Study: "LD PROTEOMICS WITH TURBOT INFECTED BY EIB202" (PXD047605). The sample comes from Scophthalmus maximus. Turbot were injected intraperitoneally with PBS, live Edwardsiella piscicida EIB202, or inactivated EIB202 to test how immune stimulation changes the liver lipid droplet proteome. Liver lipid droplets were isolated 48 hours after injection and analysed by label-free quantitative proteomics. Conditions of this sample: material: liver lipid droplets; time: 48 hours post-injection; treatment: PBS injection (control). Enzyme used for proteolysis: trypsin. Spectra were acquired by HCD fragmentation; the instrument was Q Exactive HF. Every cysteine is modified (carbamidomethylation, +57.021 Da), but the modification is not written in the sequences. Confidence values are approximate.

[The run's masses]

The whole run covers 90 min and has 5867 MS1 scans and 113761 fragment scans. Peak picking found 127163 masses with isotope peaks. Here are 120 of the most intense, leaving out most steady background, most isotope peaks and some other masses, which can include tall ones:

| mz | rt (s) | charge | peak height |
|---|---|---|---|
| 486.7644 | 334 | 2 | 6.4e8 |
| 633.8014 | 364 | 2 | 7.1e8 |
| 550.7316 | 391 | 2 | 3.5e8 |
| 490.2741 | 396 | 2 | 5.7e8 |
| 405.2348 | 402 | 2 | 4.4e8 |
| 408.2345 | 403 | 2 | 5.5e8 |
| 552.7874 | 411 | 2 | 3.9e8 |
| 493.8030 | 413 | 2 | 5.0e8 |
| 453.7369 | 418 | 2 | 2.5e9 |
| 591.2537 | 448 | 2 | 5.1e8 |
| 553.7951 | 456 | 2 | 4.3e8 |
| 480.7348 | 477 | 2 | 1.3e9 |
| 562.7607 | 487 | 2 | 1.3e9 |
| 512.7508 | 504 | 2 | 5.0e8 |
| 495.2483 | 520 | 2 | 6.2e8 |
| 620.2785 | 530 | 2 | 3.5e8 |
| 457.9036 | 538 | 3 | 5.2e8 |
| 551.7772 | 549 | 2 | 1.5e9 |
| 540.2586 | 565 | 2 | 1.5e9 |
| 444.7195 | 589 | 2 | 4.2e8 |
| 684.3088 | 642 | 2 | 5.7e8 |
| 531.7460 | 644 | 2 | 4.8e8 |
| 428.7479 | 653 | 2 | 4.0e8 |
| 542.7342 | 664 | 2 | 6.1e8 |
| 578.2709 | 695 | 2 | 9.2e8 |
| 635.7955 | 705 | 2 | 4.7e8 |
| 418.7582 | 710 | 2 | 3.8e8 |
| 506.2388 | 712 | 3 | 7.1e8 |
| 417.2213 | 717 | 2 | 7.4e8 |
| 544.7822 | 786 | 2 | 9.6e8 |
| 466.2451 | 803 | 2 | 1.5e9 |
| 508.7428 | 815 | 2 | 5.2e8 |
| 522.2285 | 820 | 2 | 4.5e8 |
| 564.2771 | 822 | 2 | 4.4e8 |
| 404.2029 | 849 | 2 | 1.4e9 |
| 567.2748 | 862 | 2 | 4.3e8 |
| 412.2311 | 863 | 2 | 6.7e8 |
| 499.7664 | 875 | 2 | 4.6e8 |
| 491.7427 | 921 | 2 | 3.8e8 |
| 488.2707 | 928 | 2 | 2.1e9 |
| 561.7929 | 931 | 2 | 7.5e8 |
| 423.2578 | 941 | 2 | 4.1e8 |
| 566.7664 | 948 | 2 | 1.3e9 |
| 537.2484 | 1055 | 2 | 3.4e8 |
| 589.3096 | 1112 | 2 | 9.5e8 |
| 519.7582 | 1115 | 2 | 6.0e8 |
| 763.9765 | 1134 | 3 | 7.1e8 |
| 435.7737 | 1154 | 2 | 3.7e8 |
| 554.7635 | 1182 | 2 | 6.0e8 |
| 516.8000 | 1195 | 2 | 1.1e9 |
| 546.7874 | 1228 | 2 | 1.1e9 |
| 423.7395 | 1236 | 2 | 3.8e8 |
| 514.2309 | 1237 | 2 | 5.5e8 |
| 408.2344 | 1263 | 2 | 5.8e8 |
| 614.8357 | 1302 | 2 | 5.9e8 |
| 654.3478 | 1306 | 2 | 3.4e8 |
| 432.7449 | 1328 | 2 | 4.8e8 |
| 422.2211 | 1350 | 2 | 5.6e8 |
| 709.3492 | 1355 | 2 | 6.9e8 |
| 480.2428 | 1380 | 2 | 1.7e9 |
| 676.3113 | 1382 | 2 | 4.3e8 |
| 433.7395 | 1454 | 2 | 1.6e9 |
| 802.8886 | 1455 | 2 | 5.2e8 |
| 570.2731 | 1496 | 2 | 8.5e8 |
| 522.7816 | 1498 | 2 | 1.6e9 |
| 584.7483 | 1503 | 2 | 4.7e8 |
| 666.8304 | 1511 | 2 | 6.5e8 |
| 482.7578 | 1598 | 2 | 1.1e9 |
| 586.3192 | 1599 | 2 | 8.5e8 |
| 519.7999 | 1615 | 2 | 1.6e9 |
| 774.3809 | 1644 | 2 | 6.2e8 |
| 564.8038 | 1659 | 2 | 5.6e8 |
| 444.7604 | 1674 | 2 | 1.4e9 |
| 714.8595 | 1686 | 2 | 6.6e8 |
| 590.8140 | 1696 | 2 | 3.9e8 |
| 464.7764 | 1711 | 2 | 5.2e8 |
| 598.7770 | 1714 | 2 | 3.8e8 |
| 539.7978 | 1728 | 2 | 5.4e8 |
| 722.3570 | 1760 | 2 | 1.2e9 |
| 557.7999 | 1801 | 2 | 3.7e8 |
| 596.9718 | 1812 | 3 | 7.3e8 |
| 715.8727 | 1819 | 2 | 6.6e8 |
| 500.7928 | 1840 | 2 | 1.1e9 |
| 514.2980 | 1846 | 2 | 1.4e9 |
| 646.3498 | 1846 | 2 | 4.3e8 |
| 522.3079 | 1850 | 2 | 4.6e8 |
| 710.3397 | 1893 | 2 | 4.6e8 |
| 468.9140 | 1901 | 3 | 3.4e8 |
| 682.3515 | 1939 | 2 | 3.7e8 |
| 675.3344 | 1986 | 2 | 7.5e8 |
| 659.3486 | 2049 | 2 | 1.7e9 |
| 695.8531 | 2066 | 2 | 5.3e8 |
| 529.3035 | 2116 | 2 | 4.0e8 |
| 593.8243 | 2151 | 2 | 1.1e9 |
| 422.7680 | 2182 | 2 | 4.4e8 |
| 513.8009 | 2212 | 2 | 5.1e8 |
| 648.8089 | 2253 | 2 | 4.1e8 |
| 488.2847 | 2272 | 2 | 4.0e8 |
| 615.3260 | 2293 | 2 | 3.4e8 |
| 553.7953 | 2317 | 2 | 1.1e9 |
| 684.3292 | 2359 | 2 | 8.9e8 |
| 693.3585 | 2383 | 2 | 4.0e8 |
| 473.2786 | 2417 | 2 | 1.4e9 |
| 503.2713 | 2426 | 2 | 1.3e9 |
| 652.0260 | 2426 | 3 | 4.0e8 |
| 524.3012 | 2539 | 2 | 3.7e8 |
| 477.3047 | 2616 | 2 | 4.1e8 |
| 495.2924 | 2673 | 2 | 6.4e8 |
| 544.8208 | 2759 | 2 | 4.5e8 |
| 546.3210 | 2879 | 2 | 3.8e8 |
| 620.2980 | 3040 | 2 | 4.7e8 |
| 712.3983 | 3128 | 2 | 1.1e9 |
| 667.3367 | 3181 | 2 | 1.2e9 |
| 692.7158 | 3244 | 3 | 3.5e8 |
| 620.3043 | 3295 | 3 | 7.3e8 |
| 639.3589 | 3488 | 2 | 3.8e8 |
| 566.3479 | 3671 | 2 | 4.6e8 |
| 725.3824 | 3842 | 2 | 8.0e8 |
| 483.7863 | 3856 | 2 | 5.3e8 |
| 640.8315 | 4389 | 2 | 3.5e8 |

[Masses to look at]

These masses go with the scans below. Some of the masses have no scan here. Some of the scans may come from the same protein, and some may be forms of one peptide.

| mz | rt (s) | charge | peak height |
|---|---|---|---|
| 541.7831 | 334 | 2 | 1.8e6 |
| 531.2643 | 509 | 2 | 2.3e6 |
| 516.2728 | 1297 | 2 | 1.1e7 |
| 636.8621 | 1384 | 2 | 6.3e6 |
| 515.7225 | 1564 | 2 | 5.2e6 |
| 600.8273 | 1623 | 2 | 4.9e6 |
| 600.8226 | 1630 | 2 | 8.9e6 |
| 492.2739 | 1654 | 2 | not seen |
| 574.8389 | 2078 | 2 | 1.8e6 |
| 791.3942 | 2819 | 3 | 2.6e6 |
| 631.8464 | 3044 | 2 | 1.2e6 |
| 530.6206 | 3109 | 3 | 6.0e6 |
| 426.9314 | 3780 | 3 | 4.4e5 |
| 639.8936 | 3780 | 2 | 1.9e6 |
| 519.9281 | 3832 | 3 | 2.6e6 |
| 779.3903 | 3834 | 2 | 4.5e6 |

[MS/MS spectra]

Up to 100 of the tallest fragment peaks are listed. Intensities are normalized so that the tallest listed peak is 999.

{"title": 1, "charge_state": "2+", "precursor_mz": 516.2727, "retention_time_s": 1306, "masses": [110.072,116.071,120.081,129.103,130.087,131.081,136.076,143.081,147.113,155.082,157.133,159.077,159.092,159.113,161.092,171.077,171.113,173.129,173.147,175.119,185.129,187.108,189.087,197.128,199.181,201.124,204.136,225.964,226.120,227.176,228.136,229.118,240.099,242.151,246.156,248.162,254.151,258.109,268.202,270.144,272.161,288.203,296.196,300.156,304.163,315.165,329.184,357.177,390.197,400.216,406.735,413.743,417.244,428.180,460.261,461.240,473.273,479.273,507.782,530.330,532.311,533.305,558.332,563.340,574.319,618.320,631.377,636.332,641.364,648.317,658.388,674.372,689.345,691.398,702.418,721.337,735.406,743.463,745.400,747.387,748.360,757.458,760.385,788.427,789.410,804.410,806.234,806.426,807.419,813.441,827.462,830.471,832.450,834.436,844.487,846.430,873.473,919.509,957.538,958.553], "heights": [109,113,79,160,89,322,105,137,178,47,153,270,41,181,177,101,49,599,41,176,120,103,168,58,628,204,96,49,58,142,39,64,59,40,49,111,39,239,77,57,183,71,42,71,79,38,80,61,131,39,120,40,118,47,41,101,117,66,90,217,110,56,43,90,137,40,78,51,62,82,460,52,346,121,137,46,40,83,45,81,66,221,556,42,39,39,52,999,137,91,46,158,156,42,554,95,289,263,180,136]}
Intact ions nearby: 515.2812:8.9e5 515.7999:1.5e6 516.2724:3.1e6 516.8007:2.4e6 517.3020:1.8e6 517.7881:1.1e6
Best hit: SALADLAGEGK [99%]
Source protein: Transmembrane protein 109 (F2P81_010837, A0A6A4SVI1)
Ions assigned: 147.113 y1; 204.136 y2; 390.197 y4; 461.240 y5; 574.319 y6; 689.345 y7; 760.385 y8; 873.473 y9; 159.077 b2; 272.161 b3; 129.103 y1-H2O; 130.087 y1-NH3; 187.108 y2-NH3; 315.165 y3-H2O; 254.151 b3-H2O; 131.081 a2; 240.099 int(AGE-H2O); 242.151 int(LAG); 258.109 int(AGE); 300.156 int(LAD); 357.177 int(DLAG)
Further peaks fit a co-eluting peptide: LLDQTTLTK (2+, m/z 516.80): 227.176 b2; 248.162 y2; 563.340 y5; 691.398 y6; 806.426 y7; 919.509 y8

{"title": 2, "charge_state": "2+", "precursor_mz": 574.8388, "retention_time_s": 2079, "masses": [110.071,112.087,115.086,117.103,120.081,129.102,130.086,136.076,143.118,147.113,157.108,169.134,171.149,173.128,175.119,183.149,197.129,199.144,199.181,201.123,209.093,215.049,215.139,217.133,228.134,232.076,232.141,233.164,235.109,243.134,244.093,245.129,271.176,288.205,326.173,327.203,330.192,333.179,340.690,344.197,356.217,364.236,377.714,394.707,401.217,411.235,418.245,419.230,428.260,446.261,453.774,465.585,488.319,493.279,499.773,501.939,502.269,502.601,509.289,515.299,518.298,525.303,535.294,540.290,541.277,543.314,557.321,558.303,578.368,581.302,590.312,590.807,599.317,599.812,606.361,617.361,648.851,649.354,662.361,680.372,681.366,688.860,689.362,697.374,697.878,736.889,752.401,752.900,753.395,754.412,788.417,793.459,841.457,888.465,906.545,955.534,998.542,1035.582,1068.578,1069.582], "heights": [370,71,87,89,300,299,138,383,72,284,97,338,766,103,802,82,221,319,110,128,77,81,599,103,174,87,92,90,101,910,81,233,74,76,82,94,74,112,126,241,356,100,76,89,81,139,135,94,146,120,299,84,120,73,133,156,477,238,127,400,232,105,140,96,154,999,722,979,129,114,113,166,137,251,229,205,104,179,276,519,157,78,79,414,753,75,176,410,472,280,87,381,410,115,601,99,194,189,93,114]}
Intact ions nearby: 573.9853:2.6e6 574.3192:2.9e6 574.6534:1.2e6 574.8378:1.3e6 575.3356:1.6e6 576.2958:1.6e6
Best hit: LELLHPLGEK [99%]
Source protein: Methylmalonyl-CoA epimerase, mitochondrial (mcee, A0A2U9BC50)
Ions assigned: 147.113 y1; 333.179 y3; 446.261 y4; 543.314 y5; 680.372 y6; 340.690 y6^2; 793.459 y7; 906.545 y8; 453.774 y8^2; 1035.582 y9; 518.298 y9^2; 243.134 b2; 356.217 b3; 606.361 b5; 129.102 y1-H2O; 130.086 y1-NH3; 525.303 y5-H2O; 662.361 y6-H2O; 509.289 y9-H2O^2; 428.260 b8-H2O^2; 215.139 a2; 578.368 a5; 364.236 int(LLH); 493.279 int(ELLH); 110.071 Imm-H

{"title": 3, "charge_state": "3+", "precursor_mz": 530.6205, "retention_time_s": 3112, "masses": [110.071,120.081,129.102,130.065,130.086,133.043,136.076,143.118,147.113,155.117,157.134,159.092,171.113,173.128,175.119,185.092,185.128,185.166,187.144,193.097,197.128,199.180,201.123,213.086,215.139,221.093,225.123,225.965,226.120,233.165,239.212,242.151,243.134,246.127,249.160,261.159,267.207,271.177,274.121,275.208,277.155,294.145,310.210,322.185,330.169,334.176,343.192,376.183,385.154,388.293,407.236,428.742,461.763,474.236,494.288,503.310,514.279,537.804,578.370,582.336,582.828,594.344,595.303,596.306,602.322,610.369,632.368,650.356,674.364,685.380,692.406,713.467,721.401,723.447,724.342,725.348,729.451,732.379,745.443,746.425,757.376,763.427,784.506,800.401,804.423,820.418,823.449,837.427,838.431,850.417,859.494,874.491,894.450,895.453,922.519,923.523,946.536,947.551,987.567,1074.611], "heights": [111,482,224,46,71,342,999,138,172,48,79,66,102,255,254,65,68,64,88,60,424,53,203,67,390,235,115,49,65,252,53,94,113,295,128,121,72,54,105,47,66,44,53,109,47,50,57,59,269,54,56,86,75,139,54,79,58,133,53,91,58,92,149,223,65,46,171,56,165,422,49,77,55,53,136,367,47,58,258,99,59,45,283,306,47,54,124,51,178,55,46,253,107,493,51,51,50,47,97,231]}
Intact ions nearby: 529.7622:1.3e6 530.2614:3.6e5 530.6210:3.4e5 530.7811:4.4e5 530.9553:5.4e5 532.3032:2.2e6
Best hit: ELCISLEIEDLKK [99%]
Source protein: Eukaryotic translation initiation factor 3 subunit J (EIF3J, A0A2U9BCH3)
Ions assigned: 147.113 y1; 275.208 y2; 388.293 y3; 503.310 y4; 632.368 y5; 745.443 y6; 874.491 y7; 987.567 y8; 494.288 y8^2; 1074.611 y9; 537.804 y9^2; 594.344 y10^2; 674.364 y11^2; 243.134 b2; 129.102 y1-H2O; 130.086 y1-NH3; 428.742 y7-H2O^2; 225.123 b2-H2O; 385.154 b3-H2O; 215.139 a2; 330.169 int(SLE); 474.236 int(LCIS); 133.043 Imm-C(cam)
Further peaks fit a co-eluting peptide: YGLECLFR (2+, m/z 529.26): 175.119 y1; 221.093 b2; 322.185 y2; 334.176 b3; 595.303 y4; 724.342 y5; 837.427 y6; 894.450 y7

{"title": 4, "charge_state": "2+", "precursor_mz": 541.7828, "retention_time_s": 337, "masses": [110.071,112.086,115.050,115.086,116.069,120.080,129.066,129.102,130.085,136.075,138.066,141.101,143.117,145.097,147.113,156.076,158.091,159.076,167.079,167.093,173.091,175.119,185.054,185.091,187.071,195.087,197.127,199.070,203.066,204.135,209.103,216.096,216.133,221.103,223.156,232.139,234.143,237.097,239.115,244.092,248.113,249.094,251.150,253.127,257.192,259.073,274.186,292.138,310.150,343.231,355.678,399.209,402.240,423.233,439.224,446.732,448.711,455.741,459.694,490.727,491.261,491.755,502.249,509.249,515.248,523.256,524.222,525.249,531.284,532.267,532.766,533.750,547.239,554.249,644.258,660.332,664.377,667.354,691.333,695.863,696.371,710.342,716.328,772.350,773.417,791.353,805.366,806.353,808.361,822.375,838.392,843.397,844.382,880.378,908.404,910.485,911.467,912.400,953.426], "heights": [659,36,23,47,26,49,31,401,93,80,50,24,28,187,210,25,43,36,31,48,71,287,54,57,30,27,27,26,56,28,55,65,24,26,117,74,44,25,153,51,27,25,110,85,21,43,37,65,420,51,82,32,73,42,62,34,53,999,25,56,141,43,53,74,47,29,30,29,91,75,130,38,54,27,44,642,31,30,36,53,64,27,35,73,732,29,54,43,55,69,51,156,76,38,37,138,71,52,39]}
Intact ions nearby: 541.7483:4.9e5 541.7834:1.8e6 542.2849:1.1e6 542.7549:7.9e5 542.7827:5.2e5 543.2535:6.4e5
Best hit: TAHLEEQVR [99%]
Source protein: Transmembrane protein 109 (F2P81_010837, A0A6A4SVI1)
Ions assigned: 175.119 y1; 274.186 y2; 402.240 y3; 531.284 y4; 660.332 y5; 773.417 y6; 910.485 y7; 455.741 y7^2; 491.261 y8^2; 173.091 b2; 310.150 b3; 423.233 b4; 158.091 y1-NH3; 446.732 y7-H2O^2; 292.138 b3-H2O; 791.353 b7-H2O; 145.097 a2; 209.103 int(AH); 223.156 int(HL-CO); 251.150 int(HL); 110.071 Imm-H; 112.086 Imm-R-NH3

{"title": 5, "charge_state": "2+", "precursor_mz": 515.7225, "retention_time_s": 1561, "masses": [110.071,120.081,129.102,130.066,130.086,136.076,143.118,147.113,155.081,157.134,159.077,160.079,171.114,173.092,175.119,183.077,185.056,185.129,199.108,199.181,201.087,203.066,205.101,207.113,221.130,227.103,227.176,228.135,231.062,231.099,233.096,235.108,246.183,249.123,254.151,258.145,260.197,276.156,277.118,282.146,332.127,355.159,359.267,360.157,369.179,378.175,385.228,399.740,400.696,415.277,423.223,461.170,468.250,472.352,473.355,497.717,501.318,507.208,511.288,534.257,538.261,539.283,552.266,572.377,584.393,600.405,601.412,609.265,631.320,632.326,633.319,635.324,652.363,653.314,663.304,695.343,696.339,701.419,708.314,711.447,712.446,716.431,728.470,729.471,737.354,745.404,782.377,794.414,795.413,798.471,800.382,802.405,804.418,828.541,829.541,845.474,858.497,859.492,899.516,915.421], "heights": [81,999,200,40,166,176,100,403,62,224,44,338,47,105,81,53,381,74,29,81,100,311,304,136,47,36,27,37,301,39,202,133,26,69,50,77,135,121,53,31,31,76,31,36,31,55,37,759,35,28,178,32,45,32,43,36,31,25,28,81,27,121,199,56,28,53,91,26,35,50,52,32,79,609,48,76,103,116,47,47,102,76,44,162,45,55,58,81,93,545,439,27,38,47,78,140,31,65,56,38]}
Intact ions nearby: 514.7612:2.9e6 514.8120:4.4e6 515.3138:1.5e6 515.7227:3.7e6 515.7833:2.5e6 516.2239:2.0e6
Best hit: DDFTEFEK [99%]
Source protein: Eukaryotic translation initiation factor 3 subunit J (EIF3J, A0A2U9BCH3)
Ions assigned: 147.113 y1; 276.156 y2; 423.223 y3; 552.266 y4; 653.314 y5; 800.382 y6; 400.696 y6^2; 231.062 b2; 129.102 y1-H2O; 130.086 y1-NH3; 258.145 y2-H2O; 534.257 y4-H2O; 782.377 y6-H2O; 461.170 b4-H2O; 203.066 a2; 507.208 parent-NH3^2; 120.081 Imm-F
Further peaks fit a co-eluting peptide: EAVQQLVIK (2+, m/z 514.31): 201.087 b2; 260.197 y2; 359.267 y3; 472.352 y4; 600.405 y5; 728.470 y6

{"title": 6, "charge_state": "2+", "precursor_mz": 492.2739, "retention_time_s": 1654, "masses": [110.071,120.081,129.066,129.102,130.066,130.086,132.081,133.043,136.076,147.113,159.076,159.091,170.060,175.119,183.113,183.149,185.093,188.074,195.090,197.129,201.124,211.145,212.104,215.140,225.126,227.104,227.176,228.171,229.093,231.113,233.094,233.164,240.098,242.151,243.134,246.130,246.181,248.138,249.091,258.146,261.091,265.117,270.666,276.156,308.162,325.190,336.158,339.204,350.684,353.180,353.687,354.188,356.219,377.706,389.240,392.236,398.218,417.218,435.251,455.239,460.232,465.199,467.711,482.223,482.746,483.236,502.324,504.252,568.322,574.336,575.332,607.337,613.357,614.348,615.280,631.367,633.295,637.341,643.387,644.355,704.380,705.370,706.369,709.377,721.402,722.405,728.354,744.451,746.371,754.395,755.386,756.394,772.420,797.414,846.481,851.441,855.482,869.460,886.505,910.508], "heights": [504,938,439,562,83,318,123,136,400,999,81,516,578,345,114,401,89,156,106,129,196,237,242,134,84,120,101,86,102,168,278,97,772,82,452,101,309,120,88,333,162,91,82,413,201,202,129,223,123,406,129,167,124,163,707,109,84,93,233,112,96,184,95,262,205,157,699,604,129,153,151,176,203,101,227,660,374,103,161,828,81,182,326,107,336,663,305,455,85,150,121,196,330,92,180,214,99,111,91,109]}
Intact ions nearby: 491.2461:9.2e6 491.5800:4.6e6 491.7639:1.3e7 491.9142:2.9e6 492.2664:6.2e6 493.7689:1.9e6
Best hit: (pyro)-QIQELELK [45%] or (pyro)-QIQELLEK [25%] or anything else [30%]
These differ by one swap of neighbours.
Source protein: a variant or close relative of Carboxyl-terminal PDZ ligand of neuronal nitric oxide synthase protein (LOC118318186, A0A8D3D501), if the peptide is right
Ions assigned under the best match: 147.113 y1; 389.240 y3; 502.324 y4; 631.367 y5; 225.126 b2; 353.180 b3; 482.223 b4; 129.102 y1-H2O; 130.086 y1-NH3; 613.357 y5-H2O; 855.482 y7-NH3; 336.158 b3-NH3; 465.199 b4-NH3; 197.129 a2; 325.190 a3; 356.219 int(LEL)
Further peaks fit a co-eluting peptide: FLHGLCLESNQR (3+, m/z 491.91): 175.119 y1; 398.218 b3; 417.218 y3; 455.239 b4; 504.252 y4; 568.322 b5; 633.295 y5; 728.354 b6

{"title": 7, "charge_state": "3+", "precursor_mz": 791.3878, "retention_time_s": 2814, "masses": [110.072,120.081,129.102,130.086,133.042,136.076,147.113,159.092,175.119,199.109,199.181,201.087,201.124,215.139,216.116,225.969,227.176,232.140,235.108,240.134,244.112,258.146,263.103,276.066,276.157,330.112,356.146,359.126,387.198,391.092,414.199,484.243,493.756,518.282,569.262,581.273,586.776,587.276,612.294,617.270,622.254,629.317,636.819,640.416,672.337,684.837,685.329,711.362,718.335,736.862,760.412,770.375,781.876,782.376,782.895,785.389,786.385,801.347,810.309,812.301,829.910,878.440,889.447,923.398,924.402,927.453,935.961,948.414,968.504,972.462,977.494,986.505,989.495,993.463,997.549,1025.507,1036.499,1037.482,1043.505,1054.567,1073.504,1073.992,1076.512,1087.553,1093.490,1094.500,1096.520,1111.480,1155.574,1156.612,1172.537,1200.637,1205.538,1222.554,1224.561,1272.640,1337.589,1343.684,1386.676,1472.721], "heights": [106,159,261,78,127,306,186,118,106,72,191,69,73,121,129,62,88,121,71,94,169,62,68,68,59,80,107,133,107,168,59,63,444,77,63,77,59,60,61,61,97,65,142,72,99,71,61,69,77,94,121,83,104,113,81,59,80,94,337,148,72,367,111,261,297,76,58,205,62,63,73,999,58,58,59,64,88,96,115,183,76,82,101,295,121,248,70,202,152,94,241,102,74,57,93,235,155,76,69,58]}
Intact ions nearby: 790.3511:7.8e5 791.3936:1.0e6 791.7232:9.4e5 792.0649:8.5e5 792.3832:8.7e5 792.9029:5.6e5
Best hit: EKELENTQAELTPEELLEEK [90%]
Source protein: Eukaryotic translation initiation factor 3 subunit J (EIF3J, A0A2U9BCH3)
Ions assigned: 147.113 y1; 276.157 y2; 518.282 y4; 760.412 y6; 889.447 y7; 986.505 y8; 493.756 y8^2; 1087.553 y9; 1200.637 y10; 258.146 b2; 629.317 b5; 972.462 b8; 1043.505 b9; 1172.537 b10; 586.776 b10^2; 1386.676 b12; 129.102 y1-H2O; 130.086 y1-NH3; 968.504 y8-H2O; 240.134 b2-H2O; 612.294 b5-NH3; 684.837 b12-H2O^2; 685.329 b12-NH3^2; 785.389 parent-H2O^3; 356.146 int(PEE); 711.362 int(PEELLE); 587.276 b10^2 isotope

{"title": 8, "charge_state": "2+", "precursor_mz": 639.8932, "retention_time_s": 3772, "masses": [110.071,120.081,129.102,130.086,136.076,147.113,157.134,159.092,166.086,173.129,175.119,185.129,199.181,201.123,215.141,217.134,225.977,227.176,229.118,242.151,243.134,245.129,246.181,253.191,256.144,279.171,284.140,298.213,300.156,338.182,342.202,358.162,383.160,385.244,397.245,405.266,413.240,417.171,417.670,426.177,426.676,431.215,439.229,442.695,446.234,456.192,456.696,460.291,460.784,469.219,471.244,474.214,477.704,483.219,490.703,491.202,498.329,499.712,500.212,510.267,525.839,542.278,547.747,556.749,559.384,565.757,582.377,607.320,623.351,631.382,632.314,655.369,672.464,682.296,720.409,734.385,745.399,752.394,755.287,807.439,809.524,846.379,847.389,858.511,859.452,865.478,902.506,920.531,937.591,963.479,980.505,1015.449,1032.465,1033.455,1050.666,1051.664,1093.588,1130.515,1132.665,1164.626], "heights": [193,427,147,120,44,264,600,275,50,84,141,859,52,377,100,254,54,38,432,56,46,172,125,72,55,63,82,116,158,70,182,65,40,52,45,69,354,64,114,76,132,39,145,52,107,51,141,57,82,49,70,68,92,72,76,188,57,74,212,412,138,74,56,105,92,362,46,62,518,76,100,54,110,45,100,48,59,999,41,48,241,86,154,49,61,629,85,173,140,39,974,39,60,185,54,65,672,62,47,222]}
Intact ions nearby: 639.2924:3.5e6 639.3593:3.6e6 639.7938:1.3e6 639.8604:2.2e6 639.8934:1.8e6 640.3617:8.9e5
Best hit: DLLQHISLLVK [99%]
Source protein: Carboxyl-terminal PDZ ligand of neuronal nitric oxide synthase protein (LOC118318186, A0A8D3D501)
Ions assigned: 147.113 y1; 246.181 y2; 559.384 y5; 672.464 y6; 809.524 y7; 405.266 y7^2; 937.591 y8; 1050.666 y9; 525.839 y9^2; 582.377 y10^2; 229.118 b2; 342.202 b3; 607.320 b5; 720.409 b6; 807.439 b7; 920.531 b8; 1132.665 b10; 129.102 y1-H2O; 130.086 y1-NH3; 460.291 y8-H2O^2; 460.784 y8-NH3^2; 902.506 b8-H2O; 201.123 a2; 631.382 parent-NH3^2; 110.071 Imm-H; 1051.664 y9 isotope
Further peaks fit a co-eluting peptide: LALDLEIATYR (2+, m/z 639.36): 175.119 y1; 185.129 b2; 298.213 b3; 338.182 y2; 413.240 b4; 439.229 y3; 510.267 y4; 623.351 y5; 655.369 b6; 752.394 y6; 865.478 y7; 980.505 y8; 1093.588 y9; 1164.626 y10

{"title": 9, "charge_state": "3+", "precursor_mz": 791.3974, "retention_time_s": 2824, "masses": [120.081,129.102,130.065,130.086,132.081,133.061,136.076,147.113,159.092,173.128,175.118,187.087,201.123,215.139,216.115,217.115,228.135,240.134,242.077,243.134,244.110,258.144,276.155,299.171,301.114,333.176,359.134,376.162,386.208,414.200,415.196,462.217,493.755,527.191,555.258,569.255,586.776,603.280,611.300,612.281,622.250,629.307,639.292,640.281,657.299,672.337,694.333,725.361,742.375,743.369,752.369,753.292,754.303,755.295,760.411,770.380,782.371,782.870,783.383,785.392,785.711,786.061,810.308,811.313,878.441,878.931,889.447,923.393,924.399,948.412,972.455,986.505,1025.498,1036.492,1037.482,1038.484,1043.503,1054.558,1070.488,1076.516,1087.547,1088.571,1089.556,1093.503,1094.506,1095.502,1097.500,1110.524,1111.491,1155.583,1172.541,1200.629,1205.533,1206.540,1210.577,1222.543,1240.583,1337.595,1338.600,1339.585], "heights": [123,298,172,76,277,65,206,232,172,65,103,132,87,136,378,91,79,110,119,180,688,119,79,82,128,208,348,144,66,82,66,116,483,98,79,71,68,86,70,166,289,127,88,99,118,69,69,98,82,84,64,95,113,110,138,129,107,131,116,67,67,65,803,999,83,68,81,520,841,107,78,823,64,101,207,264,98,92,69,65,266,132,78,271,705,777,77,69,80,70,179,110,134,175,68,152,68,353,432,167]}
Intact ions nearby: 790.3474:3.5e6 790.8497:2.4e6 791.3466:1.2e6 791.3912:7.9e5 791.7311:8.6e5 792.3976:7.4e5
The same precursor as scan 7 and at about the same time. Shared peaks include scan 7's y1, y2, y6, y7, y8, y8^2, y9 and y10.
Best hit: EKELENTQAELTPEELLEEK [99%]
Source protein: Eukaryotic translation initiation factor 3 subunit J (EIF3J, A0A2U9BCH3)
Ions assigned: 147.113 y1; 276.155 y2; 760.411 y6; 889.447 y7; 986.505 y8; 493.755 y8^2; 1087.547 y9; 1200.629 y10; 258.144 b2; 629.307 b5; 743.369 b6; 972.455 b8; 1043.503 b9; 1172.541 b10; 586.776 b10^2; 742.375 b13^2; 129.102 y1-H2O; 130.086 y1-NH3; 240.134 b2-H2O; 611.300 b5-H2O; 612.281 b5-NH3; 414.200 b7-NH3^2; 1025.498 b9-H2O; 785.392 parent-H2O^3; 785.711 parent-NH3^3; 415.196 int(NTQA)
Further peaks fit a co-eluting peptide: GWDQGLLGMCEGEK (2+, m/z 790.35): 333.176 y3; 359.134 b3; 462.217 y4; 622.250 y5; 657.299 b6; 753.292 y6; 770.380 b7; 810.308 y7; 923.393 y8; 1093.503 y10

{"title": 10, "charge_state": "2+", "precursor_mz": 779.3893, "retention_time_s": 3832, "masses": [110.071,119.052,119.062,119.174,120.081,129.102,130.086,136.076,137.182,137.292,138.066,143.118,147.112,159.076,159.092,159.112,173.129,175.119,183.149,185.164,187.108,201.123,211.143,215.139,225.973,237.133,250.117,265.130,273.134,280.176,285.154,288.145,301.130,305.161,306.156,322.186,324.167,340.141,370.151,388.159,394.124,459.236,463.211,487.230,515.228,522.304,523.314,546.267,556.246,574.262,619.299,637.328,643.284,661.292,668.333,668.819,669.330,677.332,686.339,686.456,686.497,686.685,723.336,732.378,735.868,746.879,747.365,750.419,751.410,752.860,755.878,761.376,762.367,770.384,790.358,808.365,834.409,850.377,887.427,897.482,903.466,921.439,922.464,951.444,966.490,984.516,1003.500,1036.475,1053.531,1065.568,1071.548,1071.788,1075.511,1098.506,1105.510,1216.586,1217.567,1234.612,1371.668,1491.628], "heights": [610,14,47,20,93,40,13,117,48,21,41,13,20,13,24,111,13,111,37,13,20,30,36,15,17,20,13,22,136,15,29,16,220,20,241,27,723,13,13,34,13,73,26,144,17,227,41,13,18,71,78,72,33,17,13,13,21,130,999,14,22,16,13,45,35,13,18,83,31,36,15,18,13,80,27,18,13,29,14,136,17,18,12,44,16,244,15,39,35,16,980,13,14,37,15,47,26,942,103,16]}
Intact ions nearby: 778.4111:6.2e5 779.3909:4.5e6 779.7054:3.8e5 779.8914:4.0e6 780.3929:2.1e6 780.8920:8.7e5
Best hit: SVHYSSFLDSLFR [99%]
Source protein: Eukaryotic translation initiation factor 3 subunit J (EIF3J, A0A2U9BCH3)
Ions assigned: 175.119 y1; 322.186 y2; 522.304 y4; 637.328 y5; 750.419 y6; 897.482 y7; 984.516 y8; 1071.548 y9; 1234.612 y10; 1371.668 y11; 686.339 y11^2; 735.868 y12^2; 187.108 b2; 324.167 b3; 487.230 b4; 574.262 b5; 661.292 b6; 808.365 b7; 921.439 b8; 1036.475 b9; 305.161 y2-NH3; 1053.531 y9-H2O; 677.332 y11-H2O^2; 306.156 b3-H2O; 643.284 b6-H2O; 790.358 b7-H2O; 159.112 a2; 459.236 a4; 546.267 a5; 770.384 parent-H2O^2; 173.129 int(SL-CO); 201.123 int(SL); 237.133 int(VH); 273.134 int(HY-CO); 301.130 int(HY); 370.151 int(HYS-H2O); 388.159 int(HYS); 110.071 Imm-H; 120.081 Imm-F; 136.076 Imm-Y
Further peaks fit a co-eluting peptide: LEVHDEDIFYDDLLGVCQR (3+, m/z 779.37): 463.211 y3; 619.299 y5; 723.336 b6; 732.378 y6; 951.444 b8; 1098.506 b9; 1491.628 b12

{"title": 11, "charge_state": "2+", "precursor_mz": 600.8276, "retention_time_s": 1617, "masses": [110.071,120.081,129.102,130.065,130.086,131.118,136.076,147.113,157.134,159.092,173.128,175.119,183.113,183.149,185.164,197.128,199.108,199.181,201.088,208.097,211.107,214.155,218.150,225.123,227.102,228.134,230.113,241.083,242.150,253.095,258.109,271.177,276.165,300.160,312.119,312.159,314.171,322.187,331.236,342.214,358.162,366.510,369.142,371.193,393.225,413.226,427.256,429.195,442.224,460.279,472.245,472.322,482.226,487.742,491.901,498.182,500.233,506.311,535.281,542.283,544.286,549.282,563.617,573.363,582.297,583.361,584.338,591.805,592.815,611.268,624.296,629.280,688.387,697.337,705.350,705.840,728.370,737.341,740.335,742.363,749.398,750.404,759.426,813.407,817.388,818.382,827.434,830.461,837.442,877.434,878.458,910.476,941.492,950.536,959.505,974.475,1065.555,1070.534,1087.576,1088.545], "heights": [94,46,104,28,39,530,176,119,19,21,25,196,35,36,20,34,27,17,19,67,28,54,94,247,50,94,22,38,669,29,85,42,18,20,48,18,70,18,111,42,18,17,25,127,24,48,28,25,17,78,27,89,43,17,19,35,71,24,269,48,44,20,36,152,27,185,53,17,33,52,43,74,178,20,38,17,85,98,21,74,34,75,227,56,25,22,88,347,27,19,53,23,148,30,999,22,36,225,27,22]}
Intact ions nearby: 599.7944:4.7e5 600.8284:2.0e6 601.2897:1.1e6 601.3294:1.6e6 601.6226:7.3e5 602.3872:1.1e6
Best hit: LQEAADLELAK [99%]
Source protein: Eukaryotic translation initiation factor 3 subunit J (EIF3J, A0A2U9BCH3)
Ions assigned: 147.113 y1; 218.150 y2; 331.236 y3; 460.279 y4; 573.363 y5; 688.387 y6; 759.426 y7; 830.461 y8; 959.505 y9; 1087.576 y10; 544.286 y10^2; 242.150 b2; 371.193 b3; 442.224 b4; 129.102 y1-H2O; 130.086 y1-NH3; 941.492 y9-H2O; 1070.534 y10-NH3; 535.281 y10-H2O^2; 225.123 b2-NH3; 611.268 b6-NH3; 214.155 a2; 201.088 int(EA); 230.113 int(QE-CO); 258.109 int(QE); 314.171 int(ELA); 358.162 int(DLE); 427.256 int(LELA); 429.195 int(ADLE)

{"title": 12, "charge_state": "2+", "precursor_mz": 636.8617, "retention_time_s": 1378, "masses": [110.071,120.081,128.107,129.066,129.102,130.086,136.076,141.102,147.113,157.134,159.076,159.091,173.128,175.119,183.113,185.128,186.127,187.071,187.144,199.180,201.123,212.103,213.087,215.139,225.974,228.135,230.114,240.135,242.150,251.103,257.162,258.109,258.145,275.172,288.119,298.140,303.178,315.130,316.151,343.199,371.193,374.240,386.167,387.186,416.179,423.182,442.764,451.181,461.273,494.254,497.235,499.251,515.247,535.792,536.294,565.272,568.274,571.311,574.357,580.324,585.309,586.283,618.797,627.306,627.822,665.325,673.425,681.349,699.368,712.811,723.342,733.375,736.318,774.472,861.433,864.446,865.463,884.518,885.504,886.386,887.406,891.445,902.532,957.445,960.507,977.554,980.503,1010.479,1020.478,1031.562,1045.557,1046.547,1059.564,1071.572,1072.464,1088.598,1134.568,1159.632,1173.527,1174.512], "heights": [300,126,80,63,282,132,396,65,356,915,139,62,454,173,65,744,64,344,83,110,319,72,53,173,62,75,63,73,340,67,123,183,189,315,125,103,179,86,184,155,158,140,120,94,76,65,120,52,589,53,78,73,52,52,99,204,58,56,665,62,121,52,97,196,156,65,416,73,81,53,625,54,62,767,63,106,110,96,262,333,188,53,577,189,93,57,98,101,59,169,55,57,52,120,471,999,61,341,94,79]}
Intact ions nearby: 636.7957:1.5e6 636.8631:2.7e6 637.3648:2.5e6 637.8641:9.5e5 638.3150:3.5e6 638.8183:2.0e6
Best hit: LAGEQTVLSVQK [99%]
Source protein: Transmembrane protein 109 (F2P81_010837, A0A6A4SVI1)
Ions assigned: 147.113 y1; 275.172 y2; 374.240 y3; 461.273 y4; 574.357 y5; 673.425 y6; 774.472 y7; 902.532 y8; 1088.598 y10; 1159.632 y11; 580.324 y11^2; 185.128 b2; 242.150 b3; 371.193 b4; 499.251 b5; 699.368 b7; 129.102 y1-H2O; 130.086 y1-NH3; 257.162 y2-H2O; 258.145 y2-NH3; 884.518 y8-H2O; 885.504 y8-NH3; 442.764 y8-H2O^2; 1071.572 y10-NH3; 535.792 y10-H2O^2; 571.311 y11-H2O^2; 157.134 a2; 343.199 a4; 129.066 int(AG); 159.076 int(GE-CO); 187.071 int(GE); 212.103 int(QT-H2O); 228.135 int(VQ); 230.114 int(QT); 258.109 int(EQ); 315.130 int(GEQ); 386.167 int(AGEQ); 416.179 int(GEQT)
Further peaks fit a co-eluting peptide: VTDAYSAFDAGR (2+, m/z 636.79): 175.119 y1; 201.123 b2; 303.178 y3; 316.151 b3; 387.186 b4; 565.272 y5; 723.342 y7; 957.445 y9; 1072.464 y10

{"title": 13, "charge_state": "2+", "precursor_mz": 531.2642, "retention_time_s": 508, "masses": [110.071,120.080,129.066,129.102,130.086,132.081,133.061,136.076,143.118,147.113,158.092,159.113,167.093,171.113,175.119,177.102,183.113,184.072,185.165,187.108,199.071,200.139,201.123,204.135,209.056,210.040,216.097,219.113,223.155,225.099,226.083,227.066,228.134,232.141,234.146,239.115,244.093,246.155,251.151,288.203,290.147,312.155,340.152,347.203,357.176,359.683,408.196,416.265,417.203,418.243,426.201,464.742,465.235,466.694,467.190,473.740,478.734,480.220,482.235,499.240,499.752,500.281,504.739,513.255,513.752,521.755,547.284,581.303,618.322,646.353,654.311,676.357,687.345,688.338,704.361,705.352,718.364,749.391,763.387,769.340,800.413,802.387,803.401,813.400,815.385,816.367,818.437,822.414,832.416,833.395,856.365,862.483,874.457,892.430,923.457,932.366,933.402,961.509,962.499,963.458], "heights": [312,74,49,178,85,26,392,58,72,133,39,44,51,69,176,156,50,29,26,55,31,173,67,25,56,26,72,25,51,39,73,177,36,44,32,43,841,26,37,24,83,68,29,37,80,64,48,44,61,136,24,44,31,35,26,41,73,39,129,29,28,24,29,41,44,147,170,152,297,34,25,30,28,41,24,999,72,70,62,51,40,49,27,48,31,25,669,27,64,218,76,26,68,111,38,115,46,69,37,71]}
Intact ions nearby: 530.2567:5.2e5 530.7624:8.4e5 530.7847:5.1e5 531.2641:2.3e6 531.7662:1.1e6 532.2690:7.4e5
Best hit: DQLSAEATAR [99%]
Source protein: Carboxyl-terminal PDZ ligand of neuronal nitric oxide synthase protein (LOC118318186, A0A8D3D501)
Ions assigned: 175.119 y1; 246.155 y2; 347.203 y3; 418.243 y4; 547.284 y5; 618.322 y6; 705.352 y7; 818.437 y8; 244.093 b2; 357.176 b3; 816.367 b8; 158.092 y1-NH3; 687.345 y7-H2O; 464.742 y9-H2O^2; 465.235 y9-NH3^2; 226.083 b2-H2O; 227.066 b2-NH3; 340.152 b3-NH3; 426.201 b4-H2O; 216.097 a2; 183.113 int(LS-H2O); 201.123 int(LS)

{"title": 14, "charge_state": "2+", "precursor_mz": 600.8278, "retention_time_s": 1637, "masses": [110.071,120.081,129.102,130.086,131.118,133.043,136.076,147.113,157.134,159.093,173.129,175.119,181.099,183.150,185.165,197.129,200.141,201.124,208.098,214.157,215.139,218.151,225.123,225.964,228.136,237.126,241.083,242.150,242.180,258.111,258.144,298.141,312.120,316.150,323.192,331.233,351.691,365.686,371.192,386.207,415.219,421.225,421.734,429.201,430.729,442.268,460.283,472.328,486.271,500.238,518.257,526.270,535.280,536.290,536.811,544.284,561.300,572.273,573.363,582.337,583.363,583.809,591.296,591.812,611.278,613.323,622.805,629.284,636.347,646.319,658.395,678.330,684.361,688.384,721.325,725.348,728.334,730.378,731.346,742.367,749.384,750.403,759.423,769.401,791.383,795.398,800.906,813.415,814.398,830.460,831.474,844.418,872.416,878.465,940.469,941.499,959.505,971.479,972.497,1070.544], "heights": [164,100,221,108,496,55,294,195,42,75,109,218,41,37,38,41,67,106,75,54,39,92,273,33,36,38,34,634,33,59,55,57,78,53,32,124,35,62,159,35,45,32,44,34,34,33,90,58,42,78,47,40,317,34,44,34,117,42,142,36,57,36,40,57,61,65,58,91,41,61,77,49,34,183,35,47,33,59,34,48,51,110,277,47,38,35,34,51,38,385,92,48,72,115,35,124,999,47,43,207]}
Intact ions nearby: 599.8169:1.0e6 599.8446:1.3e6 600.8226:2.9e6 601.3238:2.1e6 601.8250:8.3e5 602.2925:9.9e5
The same precursor as scan 11 and at about the same time. Shared peaks include that scan's y2, y3, y5, y6, y7, y8, y9 and y10^2.
Best hit: LQEAADLELAK [99%]
Source protein: Eukaryotic translation initiation factor 3 subunit J (EIF3J, A0A2U9BCH3)
Ions assigned: 147.113 y1; 218.151 y2; 331.233 y3; 573.363 y5; 688.384 y6; 759.423 y7; 830.460 y8; 959.505 y9; 544.284 y10^2; 242.150 b2; 371.192 b3; 129.102 y1-H2O; 130.086 y1-NH3; 200.141 y2-H2O; 201.124 y2-NH3; 442.268 y4-H2O; 941.499 y9-H2O; 1070.544 y10-NH3; 535.280 y10-H2O^2; 225.123 b2-NH3; 214.157 a2; 258.111 int(QE); 429.201 int(ADLE)

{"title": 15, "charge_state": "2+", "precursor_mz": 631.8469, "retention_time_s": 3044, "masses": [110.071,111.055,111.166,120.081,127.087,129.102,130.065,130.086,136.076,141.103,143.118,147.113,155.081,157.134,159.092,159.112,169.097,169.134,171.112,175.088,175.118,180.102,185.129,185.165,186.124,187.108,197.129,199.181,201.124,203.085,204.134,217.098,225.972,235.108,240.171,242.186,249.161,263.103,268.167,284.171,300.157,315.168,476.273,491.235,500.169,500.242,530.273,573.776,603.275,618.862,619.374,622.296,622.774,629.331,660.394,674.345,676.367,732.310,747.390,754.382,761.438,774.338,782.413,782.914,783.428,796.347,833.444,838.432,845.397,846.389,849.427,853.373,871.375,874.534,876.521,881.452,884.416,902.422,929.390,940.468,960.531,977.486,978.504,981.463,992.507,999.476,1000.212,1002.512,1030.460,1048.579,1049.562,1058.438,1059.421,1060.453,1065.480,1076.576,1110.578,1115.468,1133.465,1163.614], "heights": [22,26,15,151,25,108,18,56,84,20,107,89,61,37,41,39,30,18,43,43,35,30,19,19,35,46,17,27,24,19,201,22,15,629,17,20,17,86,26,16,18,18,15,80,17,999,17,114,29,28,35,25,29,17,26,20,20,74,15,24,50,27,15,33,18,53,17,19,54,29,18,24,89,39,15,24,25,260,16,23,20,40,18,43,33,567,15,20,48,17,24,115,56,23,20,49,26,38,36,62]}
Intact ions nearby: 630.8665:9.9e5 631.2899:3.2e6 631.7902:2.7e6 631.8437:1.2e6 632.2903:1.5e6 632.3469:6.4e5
Best hit: VSN(deam)SLTALLSEK [90%]
Source protein: Eukaryotic translation initiation factor 3 subunit J (EIF3J, A0A2U9BCH3)
Ions assigned: 147.113 y1; 476.273 y4; 660.394 y6; 761.438 y7; 874.534 y8; 1076.576 y10; 1163.614 y11; 187.108 b2; 674.345 b7; 129.102 y1-H2O; 130.086 y1-NH3; 530.273 y10-NH3^2; 169.097 b2-H2O; 159.112 a2

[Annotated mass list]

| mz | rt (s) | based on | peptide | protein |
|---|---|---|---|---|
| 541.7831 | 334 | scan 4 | TAHLEEQVR | Transmembrane protein 109 (A0A6A4SVI1) |
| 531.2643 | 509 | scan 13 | DQLSAEATAR | Carboxyl-terminal PDZ ligand of neuronal nitric oxide synthase protein (A0A8D3D501) |
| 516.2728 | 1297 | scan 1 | SALADLAGEGK | Transmembrane protein 109 (A0A6A4SVI1) |
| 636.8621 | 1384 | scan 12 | LAGEQTVLSVQK | Transmembrane protein 109 (A0A6A4SVI1) |
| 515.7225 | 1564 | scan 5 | DDFTEFEK | EIF3J |
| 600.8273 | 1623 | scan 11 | LQEAADLELAK | EIF3J |
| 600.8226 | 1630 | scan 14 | LQEAADLELAK | EIF3J |
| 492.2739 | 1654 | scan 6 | (pyro)-QIQELELK (only a guess) | a variant or close relative of Carboxyl-terminal PDZ ligand of neuronal nitric oxide synthase protein (A0A8D3D501), if the peptide is right |
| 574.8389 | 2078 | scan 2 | LELLHPLGEK | mcee |
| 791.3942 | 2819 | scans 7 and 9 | EKELENTQAELTPEELLEEK | EIF3J |
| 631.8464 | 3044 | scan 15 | VSN(deam)SLTALLSEK | EIF3J |
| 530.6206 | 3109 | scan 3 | ELCISLEIEDLKK | EIF3J |
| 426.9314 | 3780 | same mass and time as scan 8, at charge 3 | DLLQHISLLVK | Carboxyl-terminal PDZ ligand of neuronal nitric oxide synthase protein (A0A8D3D501) |
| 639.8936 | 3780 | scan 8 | DLLQHISLLVK | Carboxyl-terminal PDZ ligand of neuronal nitric oxide synthase protein (A0A8D3D501) |
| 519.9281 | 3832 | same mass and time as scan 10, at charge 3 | SVHYSSFLDSLFR | EIF3J |
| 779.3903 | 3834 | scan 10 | SVHYSSFLDSLFR | EIF3J |

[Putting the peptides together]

- Scans 1, 4 and 12: 3 peptides of Transmembrane protein 109 (F2P81_010837, A0A6A4SVI1). These scans cover residues 172-182, 188-199 and 332-340 of its 356 residues.
- Scans 3, 5, 7, 9, 10, 11, 14 and 15: 6 peptides of Eukaryotic translation initiation factor 3 subunit J (EIF3J, A0A2U9BCH3). These scans cover residues 2446-2465, 2471-2481, 2505-2512 and 2524-2561 of its 2608 residues.
- Scans 8 and 13: 2 peptides of Carboxyl-terminal PDZ ligand of neuronal nitric oxide synthase protein (LOC118318186, A0A8D3D501). These scans cover residues 332-341 and 357-367 of its 759 residues. Scan 6 may belong here too.